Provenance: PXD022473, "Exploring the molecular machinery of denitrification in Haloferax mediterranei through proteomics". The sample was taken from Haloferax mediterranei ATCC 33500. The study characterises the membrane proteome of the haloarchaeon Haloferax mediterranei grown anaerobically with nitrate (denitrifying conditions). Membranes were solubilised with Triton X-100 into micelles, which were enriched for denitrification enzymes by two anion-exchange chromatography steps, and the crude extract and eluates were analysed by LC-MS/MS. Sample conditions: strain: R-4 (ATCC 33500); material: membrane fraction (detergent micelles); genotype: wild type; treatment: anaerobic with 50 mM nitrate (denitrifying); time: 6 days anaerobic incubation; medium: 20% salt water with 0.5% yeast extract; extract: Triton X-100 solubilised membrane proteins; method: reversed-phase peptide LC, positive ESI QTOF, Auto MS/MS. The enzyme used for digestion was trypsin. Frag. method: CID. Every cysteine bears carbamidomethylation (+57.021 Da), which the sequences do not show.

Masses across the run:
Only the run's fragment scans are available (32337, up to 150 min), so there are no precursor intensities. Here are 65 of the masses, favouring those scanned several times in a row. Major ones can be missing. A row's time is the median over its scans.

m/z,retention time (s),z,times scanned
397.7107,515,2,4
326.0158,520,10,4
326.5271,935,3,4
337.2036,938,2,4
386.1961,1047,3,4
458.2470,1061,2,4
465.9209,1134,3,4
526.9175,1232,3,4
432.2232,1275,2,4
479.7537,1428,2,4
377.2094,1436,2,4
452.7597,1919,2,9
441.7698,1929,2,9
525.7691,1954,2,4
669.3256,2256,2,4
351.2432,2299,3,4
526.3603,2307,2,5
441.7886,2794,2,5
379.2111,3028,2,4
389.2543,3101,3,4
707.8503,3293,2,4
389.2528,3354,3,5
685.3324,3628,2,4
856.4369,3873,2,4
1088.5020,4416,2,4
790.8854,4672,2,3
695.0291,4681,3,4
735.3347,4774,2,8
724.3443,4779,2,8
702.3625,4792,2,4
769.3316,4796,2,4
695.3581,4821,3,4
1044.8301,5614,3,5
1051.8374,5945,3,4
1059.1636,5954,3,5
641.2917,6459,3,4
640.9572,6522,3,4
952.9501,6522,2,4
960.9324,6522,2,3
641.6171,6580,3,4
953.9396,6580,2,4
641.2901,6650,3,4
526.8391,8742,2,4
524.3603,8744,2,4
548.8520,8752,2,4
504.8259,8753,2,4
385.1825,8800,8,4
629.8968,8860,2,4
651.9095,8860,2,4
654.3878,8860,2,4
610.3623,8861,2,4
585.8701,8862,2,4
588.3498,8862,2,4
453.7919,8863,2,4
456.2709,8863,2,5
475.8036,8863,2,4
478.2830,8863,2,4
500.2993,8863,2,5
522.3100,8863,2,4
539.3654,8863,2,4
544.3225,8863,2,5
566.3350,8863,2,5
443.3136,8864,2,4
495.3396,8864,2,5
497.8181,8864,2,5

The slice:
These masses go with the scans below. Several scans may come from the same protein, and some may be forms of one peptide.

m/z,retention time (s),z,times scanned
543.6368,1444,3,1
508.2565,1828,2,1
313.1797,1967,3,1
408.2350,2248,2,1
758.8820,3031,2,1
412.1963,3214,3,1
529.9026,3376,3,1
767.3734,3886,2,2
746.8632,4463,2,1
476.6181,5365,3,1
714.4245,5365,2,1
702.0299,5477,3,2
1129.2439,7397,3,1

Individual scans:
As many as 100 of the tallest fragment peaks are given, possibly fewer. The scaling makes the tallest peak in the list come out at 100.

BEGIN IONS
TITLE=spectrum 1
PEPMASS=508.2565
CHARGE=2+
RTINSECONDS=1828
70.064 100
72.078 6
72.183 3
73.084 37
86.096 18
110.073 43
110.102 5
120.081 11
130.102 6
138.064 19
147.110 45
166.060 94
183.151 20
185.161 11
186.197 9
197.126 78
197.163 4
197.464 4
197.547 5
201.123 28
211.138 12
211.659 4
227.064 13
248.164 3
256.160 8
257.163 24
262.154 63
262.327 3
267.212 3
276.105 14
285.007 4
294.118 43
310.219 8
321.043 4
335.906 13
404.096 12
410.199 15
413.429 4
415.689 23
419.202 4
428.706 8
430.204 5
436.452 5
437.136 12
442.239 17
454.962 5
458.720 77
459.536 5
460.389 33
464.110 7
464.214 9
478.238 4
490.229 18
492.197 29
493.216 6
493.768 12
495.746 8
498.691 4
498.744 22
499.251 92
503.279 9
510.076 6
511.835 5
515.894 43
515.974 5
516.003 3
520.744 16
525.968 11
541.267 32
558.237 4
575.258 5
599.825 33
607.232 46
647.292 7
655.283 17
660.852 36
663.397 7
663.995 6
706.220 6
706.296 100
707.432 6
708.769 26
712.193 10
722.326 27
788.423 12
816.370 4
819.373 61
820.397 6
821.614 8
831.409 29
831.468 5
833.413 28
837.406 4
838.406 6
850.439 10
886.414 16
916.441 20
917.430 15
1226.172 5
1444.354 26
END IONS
Candidate peptides: {"VPIVDDDSR": "firm"}
Annotated peaks: 70.064 Imm-P, 72.078 Imm-V, 86.096 Imm-L/I, 197.126 b(2), 262.154 y(2), 310.219 b(3), 410.199 y(7)^2, 458.720 y(8)^2, 492.197 y(4), 499.251 precursor-H2O^2, 607.232 y(5), 706.296 y(6), 819.373 y(7), 916.441 y(8)

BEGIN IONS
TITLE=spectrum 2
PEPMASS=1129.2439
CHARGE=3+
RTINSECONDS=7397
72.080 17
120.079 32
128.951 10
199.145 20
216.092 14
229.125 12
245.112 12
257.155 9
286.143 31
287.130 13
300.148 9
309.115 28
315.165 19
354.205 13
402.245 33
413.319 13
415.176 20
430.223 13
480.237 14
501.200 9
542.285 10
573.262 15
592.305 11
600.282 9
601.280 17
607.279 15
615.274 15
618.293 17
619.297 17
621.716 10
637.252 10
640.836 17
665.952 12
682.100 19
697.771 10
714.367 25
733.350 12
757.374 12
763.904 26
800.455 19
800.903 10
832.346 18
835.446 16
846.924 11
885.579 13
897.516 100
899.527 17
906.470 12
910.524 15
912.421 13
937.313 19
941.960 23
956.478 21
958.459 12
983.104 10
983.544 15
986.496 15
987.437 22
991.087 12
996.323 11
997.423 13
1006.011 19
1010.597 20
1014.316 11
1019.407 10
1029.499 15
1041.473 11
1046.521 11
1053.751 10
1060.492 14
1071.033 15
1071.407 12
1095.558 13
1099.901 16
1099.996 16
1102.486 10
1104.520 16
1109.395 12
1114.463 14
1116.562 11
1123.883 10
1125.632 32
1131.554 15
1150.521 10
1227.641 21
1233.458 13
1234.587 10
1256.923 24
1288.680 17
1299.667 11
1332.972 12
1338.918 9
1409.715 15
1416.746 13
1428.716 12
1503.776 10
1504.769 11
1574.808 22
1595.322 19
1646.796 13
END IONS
Candidate peptides: {"VVSGSGMPQITAVAEVADVASQYDIPVIADGGIR": "good"}
Annotated peaks: 72.080 Imm-V, 199.145 b(2), 286.143 y(6)-NH3^2, 402.245 y(4), 430.223 b(5), 600.282 b(7)-H2O, 618.293 b(7), 800.455 y(8), 897.516 y(9), 956.478 b(10), 1010.597 y(10), 1071.033 y(21)-H2O^2, 1125.632 y(11), 1227.641 b(13), 1288.680 y(12), 1409.715 b(15)-H2O, 1416.746 y(13), 1503.776 y(14), 1504.769 y(14) isotope, 1574.808 y(15)

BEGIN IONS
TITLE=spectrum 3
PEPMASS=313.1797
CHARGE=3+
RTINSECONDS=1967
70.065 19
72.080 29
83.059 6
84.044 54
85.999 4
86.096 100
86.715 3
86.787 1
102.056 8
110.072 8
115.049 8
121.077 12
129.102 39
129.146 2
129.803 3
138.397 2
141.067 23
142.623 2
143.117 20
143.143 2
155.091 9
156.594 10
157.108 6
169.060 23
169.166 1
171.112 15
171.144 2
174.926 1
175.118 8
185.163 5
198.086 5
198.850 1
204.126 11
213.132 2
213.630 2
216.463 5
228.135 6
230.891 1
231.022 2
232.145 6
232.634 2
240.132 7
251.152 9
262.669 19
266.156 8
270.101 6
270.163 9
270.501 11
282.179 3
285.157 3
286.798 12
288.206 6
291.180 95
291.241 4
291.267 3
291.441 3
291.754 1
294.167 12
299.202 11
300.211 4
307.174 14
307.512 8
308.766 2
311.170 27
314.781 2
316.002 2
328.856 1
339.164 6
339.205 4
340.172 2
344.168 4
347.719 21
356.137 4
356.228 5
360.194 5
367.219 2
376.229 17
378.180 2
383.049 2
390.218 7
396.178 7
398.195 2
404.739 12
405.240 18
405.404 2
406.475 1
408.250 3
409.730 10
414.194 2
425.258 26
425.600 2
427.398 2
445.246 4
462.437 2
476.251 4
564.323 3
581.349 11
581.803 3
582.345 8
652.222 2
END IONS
Candidate peptides: {"EGGLGVLHR": "firm"}
Annotated peaks: 72.080 Imm-V, 84.044 Imm-E-H2O, 86.096 Imm-L/I, 102.056 a(1), 110.072 Imm-H, 115.049 internal GG, 143.117 internal GL-CO, 156.594 y(2)^2, 157.108 y(1)-H2O, 169.060 b(2)-H2O, 171.112 internal GL, 175.118 y(1), 213.132 y(3)^2, 262.669 y(4)^2, 270.163 y(8)^3, 291.180 y(5)^2, 294.167 y(2)-H2O, 307.174 precursor-H2O^3, 339.164 b(4)-H2O, 339.205 y(6)-NH3^2, 347.719 y(6)^2, 376.229 y(7)^2, 396.178 b(5)-H2O, 404.739 y(8)^2, 414.194 b(5), 425.258 y(3), 564.323 y(5)-NH3, 581.349 y(5)

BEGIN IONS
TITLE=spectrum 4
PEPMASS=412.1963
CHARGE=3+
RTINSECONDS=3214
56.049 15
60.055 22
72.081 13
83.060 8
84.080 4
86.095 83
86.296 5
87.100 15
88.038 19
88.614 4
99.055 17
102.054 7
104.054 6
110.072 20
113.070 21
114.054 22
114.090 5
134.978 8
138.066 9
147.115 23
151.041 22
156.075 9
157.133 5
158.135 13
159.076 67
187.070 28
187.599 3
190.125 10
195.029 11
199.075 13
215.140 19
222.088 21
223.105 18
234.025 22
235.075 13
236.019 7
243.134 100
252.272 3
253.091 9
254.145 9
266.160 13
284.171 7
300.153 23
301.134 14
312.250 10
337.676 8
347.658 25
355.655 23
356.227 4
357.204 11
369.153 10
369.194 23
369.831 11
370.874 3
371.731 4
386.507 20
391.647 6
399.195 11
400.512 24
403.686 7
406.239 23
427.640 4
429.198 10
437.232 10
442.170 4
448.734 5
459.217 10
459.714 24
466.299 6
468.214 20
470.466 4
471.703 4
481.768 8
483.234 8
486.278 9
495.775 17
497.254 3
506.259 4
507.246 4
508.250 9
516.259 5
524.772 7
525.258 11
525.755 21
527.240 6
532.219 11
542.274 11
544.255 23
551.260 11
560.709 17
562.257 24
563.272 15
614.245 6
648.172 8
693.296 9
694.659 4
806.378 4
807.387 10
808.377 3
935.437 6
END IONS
Candidate peptides: {"DALELMYDHK": "firm"}
Annotated peaks: 84.080 Imm-K-NH3, 86.095 Imm-L/I, 87.100 Imm-L/I isotope, 88.038 a(1), 102.054 Imm-E, 104.054 Imm-M, 110.072 Imm-H, 147.115 y(1), 159.076 a(2), 187.070 b(2), 266.160 y(2)-H2O, 284.171 y(2), 300.153 b(3), 399.195 y(3), 429.198 b(4), 459.217 y(7)-H2O^2, 468.214 y(7)^2, 542.274 b(5), 544.255 y(4)-H2O, 551.260 y(9)-H2O^2, 562.257 y(4), 693.296 y(5), 806.378 y(6), 935.437 y(7)

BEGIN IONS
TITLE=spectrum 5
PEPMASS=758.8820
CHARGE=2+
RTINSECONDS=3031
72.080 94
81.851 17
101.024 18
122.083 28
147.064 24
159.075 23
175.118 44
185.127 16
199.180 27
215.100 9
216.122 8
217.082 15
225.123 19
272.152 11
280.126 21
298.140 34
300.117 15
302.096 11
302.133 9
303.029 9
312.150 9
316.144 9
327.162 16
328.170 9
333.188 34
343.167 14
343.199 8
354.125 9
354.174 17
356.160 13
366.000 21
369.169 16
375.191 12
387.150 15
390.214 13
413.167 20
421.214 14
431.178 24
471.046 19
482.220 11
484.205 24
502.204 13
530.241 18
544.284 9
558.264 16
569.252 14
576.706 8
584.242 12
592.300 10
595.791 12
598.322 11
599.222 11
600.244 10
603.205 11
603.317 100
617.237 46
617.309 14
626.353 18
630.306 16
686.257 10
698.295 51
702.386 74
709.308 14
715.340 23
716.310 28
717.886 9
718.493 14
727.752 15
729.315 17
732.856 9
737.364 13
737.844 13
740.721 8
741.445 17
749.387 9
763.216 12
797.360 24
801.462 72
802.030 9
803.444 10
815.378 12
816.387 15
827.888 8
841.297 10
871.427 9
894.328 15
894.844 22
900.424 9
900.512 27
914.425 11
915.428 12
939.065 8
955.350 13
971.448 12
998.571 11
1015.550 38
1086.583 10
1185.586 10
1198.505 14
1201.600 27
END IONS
Candidate peptides: {"ESVDADVVVGNVGTR": "firm"}
Annotated peaks: 72.080 Imm-V, 159.075 internal GT, 175.118 y(1), 215.100 internal VD, 217.082 b(2), 298.140 b(3)-H2O, 302.096 internal DAD, 302.133 internal SVD, 316.144 b(3), 333.188 y(3), 413.167 b(4)-H2O, 431.178 b(4), 484.205 b(5)-H2O, 592.300 y(12)-H2O^2, 599.222 b(6)-H2O, 603.317 y(6), 617.237 b(6), 698.295 b(7)-H2O, 702.386 y(7), 716.310 b(7), 797.360 b(8)-H2O, 801.462 y(8), 815.378 b(8), 900.512 y(9), 1015.550 y(10), 1086.583 y(11), 1201.600 y(12)

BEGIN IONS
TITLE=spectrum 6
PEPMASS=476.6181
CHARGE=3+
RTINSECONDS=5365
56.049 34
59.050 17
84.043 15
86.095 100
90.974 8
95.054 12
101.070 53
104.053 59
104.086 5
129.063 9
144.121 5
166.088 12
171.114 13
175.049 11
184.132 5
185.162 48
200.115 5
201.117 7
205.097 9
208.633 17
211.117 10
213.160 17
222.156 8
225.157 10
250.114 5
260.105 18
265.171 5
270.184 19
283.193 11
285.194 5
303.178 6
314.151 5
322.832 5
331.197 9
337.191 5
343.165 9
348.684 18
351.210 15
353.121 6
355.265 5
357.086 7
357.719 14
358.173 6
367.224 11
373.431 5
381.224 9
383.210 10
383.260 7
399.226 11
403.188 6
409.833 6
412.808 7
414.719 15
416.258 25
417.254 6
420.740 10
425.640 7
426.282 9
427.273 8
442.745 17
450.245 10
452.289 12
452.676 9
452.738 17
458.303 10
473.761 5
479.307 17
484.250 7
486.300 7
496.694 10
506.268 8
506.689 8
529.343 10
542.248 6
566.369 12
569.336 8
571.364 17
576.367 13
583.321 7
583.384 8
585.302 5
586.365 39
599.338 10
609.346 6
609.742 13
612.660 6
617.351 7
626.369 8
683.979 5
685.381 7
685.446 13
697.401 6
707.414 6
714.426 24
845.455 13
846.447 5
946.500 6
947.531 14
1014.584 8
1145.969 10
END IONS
Candidate peptides: {"LVGLVTMQGILQR": "firm"}
Annotated peaks: 84.043 Imm-Q-NH3, 86.095 Imm-L/I, 101.070 Imm-Q, 104.053 Imm-M, 185.162 a(2), 208.633 y(3)^2, 213.160 b(2), 265.171 y(4)^2, 270.184 b(3), 303.178 y(2), 357.719 y(6)^2, 383.260 b(4), 414.719 y(7)-NH3^2, 416.258 y(3), 473.761 y(8)^2, 529.343 y(4), 569.336 y(5)-NH3, 583.384 b(6), 586.365 y(5), 599.338 y(11)-H2O^2, 697.401 y(6)-NH3, 714.426 b(7), 845.455 y(7), 946.500 y(8)

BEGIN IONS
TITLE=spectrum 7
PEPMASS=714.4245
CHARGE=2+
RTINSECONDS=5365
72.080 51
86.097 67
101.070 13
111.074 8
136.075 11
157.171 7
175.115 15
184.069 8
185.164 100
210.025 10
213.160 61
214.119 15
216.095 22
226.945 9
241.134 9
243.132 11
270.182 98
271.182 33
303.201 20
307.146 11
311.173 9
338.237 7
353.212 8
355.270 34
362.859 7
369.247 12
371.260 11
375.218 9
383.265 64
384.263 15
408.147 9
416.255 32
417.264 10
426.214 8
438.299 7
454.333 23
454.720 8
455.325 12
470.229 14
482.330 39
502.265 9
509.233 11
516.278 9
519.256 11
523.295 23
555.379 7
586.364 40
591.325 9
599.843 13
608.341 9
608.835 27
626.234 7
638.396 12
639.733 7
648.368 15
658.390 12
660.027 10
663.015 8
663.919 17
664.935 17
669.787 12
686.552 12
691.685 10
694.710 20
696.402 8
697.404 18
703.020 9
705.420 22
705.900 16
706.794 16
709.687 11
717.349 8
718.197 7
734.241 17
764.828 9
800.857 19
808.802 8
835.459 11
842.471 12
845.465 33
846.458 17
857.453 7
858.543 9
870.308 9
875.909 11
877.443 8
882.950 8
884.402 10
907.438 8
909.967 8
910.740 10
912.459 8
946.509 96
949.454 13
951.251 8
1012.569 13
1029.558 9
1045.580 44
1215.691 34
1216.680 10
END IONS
Same neutral mass as scan 6, in a different charge state and at about the same time. Shared peaks include scan 6's b(2), b(3), b(4), y(3), y(5), y(7) and y(8).
Candidate peptides: {"LVGLVTMQGILQR": "firm"}
Annotated peaks: 72.080 Imm-V, 86.097 Imm-L/I, 101.070 Imm-Q, 185.164 a(2), 213.160 b(2), 270.182 b(3), 355.270 a(4), 369.247 internal VGLV, 383.265 b(4), 416.255 y(3), 482.330 b(5), 523.295 y(9)^2, 586.364 y(5), 599.843 y(11)-NH3^2, 608.341 y(11)^2, 696.402 b(7)-H2O, 697.404 y(6)-NH3, 705.420 precursor-H2O^2, 705.900 precursor-NH3^2, 842.471 b(8), 845.465 y(7), 946.509 y(8), 1012.569 b(10), 1045.580 y(9), 1215.691 y(11)

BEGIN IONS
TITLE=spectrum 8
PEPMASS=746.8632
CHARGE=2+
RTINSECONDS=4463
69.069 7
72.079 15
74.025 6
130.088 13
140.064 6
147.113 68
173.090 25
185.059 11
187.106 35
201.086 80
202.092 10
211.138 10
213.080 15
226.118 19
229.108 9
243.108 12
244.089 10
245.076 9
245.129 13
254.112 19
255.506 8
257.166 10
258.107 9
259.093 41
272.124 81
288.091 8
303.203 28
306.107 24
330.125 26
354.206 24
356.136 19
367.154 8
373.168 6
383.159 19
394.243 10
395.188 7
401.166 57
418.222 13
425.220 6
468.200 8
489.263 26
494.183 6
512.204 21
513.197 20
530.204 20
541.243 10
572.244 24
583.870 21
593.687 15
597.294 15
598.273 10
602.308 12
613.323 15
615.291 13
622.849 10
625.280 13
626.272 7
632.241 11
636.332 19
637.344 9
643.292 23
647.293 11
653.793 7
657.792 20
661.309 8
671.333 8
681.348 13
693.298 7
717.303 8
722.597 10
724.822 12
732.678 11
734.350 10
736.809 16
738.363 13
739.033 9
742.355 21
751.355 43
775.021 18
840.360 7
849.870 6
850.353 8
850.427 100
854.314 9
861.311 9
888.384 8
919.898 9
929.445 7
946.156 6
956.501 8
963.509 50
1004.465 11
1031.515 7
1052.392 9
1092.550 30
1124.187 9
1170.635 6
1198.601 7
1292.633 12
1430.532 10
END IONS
Candidate peptides: {"EAAEELVDFADGVK": "firm"}
Annotated peaks: 72.079 Imm-V, 130.088 y(1)-NH3, 147.113 y(1), 173.090 a(2), 201.086 b(2), 254.112 b(3)-H2O, 259.093 internal EE, 272.124 b(3), 303.203 y(3), 330.125 internal AEE, 373.168 a(4), 383.159 b(4)-H2O, 401.166 b(4), 418.222 y(4), 489.263 y(5), 512.204 b(5)-H2O, 530.204 b(5), 615.291 a(6), 625.280 b(6)-H2O, 636.332 y(6), 643.292 b(6), 742.355 b(7), 751.355 y(7), 850.427 y(8), 963.509 y(9), 1004.465 b(9), 1092.550 y(10), 1292.633 y(12)

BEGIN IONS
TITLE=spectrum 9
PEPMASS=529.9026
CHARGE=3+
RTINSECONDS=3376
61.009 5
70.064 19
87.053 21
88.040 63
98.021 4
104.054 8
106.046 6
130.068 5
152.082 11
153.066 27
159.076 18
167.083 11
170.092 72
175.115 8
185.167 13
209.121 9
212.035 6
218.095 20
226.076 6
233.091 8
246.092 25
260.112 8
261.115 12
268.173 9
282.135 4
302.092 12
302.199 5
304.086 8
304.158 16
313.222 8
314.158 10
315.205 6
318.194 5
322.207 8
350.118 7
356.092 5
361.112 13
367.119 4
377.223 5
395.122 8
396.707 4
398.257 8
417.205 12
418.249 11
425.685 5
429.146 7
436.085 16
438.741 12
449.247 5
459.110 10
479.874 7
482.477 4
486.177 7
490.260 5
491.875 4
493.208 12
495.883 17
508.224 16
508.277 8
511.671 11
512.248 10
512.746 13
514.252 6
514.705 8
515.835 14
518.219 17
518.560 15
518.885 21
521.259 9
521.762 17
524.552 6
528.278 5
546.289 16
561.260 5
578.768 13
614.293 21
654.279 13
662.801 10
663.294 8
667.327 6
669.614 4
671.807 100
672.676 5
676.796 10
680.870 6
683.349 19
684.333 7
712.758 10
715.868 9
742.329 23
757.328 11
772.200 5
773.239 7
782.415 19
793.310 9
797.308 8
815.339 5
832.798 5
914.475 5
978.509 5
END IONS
Candidate peptides: {"NMDADQMVHEIER": "firm"}
Annotated peaks: 88.040 Imm-D, 104.054 Imm-M, 218.095 a(2), 246.092 b(2), 304.158 y(2), 361.112 b(3), 512.248 y(8)-H2O^2, 512.746 y(8)-NH3^2, 521.259 y(8)^2, 528.278 y(4)-H2O, 546.289 y(4), 578.768 y(9)^2, 614.293 y(10)^2, 662.801 y(11)-H2O^2, 663.294 y(11)-NH3^2, 671.807 y(11)^2, 683.349 y(5), 782.415 y(6)

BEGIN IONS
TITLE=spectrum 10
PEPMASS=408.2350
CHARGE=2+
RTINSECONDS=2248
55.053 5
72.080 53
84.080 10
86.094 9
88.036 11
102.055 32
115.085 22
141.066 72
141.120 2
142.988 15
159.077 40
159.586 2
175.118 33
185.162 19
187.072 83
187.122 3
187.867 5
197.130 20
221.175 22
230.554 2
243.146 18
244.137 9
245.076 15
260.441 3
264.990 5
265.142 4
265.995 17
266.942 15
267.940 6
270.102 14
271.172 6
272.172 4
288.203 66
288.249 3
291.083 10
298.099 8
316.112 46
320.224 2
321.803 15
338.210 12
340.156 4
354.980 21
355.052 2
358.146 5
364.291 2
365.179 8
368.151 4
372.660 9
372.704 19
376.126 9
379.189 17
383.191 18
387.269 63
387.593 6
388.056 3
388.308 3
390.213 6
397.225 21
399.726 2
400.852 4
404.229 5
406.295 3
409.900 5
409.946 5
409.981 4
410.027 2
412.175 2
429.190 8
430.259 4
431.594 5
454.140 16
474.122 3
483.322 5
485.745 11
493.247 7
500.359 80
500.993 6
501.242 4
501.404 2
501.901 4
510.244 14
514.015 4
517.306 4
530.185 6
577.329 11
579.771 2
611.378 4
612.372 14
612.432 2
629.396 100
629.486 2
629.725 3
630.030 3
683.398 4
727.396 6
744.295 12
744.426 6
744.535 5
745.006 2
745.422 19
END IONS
Candidate peptides: {"ADELVIR": "firm"}
Annotated peaks: 72.080 Imm-V, 86.094 Imm-L/I, 102.055 Imm-E, 159.077 a(2), 175.118 y(1), 187.072 b(2), 245.076 internal DE, 271.172 y(2)-NH3, 288.203 y(2), 298.099 b(3)-H2O, 316.112 b(3), 387.269 y(3), 399.726 precursor-NH3^2, 429.190 b(4), 483.322 y(4)-NH3, 500.359 y(4), 611.378 y(5)-H2O, 612.372 y(5)-NH3, 629.396 y(5), 727.396 y(6)-NH3, 744.426 y(6)

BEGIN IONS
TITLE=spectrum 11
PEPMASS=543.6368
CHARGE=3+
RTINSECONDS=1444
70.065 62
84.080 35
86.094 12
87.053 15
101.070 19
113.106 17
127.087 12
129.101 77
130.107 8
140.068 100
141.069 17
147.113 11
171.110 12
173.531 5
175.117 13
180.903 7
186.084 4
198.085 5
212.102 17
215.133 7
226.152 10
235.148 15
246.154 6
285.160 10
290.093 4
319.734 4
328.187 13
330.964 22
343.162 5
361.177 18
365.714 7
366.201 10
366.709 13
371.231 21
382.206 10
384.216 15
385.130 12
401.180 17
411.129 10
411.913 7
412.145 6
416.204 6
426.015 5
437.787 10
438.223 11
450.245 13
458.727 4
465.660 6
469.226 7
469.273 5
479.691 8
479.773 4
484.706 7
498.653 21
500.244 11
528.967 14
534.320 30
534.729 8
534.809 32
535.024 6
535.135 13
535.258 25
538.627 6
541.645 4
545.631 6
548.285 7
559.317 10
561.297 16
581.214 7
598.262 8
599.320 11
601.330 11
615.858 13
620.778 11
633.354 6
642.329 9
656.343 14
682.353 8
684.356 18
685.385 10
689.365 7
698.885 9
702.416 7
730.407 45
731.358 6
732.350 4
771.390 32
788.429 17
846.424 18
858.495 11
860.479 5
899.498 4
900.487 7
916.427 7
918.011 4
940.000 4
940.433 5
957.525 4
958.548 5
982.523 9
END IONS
Candidate peptides: {"REDVVTAKPGQTISK": "firm"}
Annotated peaks: 70.065 Imm-P, 84.080 Imm-K-NH3, 86.094 Imm-L/I, 101.070 Imm-Q, 129.101 y(1)-H2O, 147.113 y(1), 365.714 y(7)^2, 371.231 internal VVTA, 401.180 b(3), 450.245 b(8)^2, 500.244 b(4), 559.317 y(5)-NH3, 599.320 b(5), 633.354 y(6), 682.353 b(6)-H2O, 689.365 b(13)-H2O^2, 730.407 y(7), 771.390 b(7), 858.495 y(8), 899.498 b(8)

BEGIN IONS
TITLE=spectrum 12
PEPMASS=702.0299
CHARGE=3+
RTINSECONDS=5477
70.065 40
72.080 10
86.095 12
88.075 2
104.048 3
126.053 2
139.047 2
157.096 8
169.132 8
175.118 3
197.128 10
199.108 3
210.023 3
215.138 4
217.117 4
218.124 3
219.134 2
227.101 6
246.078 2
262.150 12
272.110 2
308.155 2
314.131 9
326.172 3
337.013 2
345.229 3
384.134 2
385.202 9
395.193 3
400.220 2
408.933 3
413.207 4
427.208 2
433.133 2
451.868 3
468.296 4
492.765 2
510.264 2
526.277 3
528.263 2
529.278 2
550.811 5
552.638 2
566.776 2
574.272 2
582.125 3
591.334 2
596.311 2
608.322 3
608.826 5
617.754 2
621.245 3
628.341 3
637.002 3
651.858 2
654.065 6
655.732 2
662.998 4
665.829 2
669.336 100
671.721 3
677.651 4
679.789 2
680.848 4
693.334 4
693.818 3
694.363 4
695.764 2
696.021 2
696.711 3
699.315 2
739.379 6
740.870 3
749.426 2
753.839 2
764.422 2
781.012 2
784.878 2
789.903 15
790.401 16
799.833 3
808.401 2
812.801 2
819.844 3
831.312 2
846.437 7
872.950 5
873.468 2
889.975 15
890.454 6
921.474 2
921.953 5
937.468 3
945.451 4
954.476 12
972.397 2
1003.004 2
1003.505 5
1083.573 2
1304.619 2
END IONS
Candidate peptides: {"VPESLTFDDVLLRPMESR": "firm"}
Annotated peaks: 70.065 Imm-P, 72.080 Imm-V, 86.095 Imm-L/I, 169.132 a(2), 175.118 y(1), 197.128 b(2), 262.150 y(2), 308.155 b(3)-H2O, 314.131 internal PES, 326.172 b(3), 385.202 internal RPM, 395.193 b(4)-H2O, 413.207 b(4), 492.765 y(8)-NH3^2, 528.263 internal PESLT, 550.811 y(9)^2, 608.322 y(10)^2, 696.021 precursor-H2O^3, 739.379 y(12)^2, 789.903 y(13)^2, 790.401 y(13)^2 isotope, 846.437 y(14)^2, 889.975 y(15)^2, 921.953 b(16)^2, 954.476 y(16)^2, 1003.004 y(17)^2

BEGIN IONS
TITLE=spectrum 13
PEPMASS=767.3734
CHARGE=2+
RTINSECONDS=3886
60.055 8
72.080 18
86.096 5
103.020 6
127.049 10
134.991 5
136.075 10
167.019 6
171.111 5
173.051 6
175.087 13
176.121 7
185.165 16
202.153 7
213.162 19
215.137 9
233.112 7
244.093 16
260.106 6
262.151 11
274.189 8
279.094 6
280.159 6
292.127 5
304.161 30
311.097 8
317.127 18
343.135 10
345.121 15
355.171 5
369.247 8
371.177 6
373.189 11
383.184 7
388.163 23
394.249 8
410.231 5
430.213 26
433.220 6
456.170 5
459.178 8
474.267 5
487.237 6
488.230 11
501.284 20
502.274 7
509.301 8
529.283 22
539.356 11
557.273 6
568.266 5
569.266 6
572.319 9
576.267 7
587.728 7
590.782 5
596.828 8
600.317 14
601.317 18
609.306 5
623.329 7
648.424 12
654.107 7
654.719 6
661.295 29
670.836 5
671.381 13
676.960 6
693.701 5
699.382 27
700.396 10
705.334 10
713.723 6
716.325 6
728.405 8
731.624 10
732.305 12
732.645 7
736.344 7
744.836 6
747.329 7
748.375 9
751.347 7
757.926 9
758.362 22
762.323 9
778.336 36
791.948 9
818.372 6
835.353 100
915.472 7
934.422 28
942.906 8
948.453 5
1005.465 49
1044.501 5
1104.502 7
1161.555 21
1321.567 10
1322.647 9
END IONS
Candidate peptides: {"LVCGVAVGPFDDER": "firm"}
Annotated peaks: 72.080 Imm-V, 86.096 Imm-L/I, 171.111 internal VA, 185.165 a(2), 213.162 b(2), 260.106 internal VC, 304.161 y(2), 317.127 internal VCG, 373.189 b(3), 388.163 internal CGVA, 430.213 b(4), 501.284 a(5), 529.283 b(5), 572.319 a(6), 600.317 b(6), 661.295 y(12)^2, 699.382 b(7), 758.362 precursor-H2O^2, 778.336 y(6), 835.353 y(7), 934.422 y(8), 1005.465 y(9), 1161.555 y(11), 1321.567 y(12)

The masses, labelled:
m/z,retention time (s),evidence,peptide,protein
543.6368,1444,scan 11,REDVVTAKPGQTISK,guaB
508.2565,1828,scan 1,VPIVDDDSR,guaB
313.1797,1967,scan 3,EGGLGVLHR,guaB
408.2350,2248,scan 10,ADELVIR,guaB
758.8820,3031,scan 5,ESVDADVVVGNVGTR,guaB
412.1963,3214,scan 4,DALELMYDHK,guaB
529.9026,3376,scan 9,NMDADQMVHEIER,guaB
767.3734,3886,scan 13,LVCGVAVGPFDDER,guaB
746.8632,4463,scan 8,EAAEELVDFADGVK,guaB
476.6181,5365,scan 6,LVGLVTMQGILQR,guaB
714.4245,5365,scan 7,LVGLVTMQGILQR,guaB
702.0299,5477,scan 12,VPESLTFDDVLLRPMESR,guaB
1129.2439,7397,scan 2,VVSGSGMPQITAVAEVADVASQYDIPVIADGGIR,guaB

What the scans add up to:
- Scans 1, 2, 3, 4, 5, 6, 7, 8, 9, 10, 11, 12 and 13: 12 peptides of Inosine-5'-monophosphate dehydrogenase (guaB, I3R435). These scans cover residues 17-34, 76-97, 101-122, 184-193, 197-218, 232-245, 278-306 and 319-352 of its 498 residues.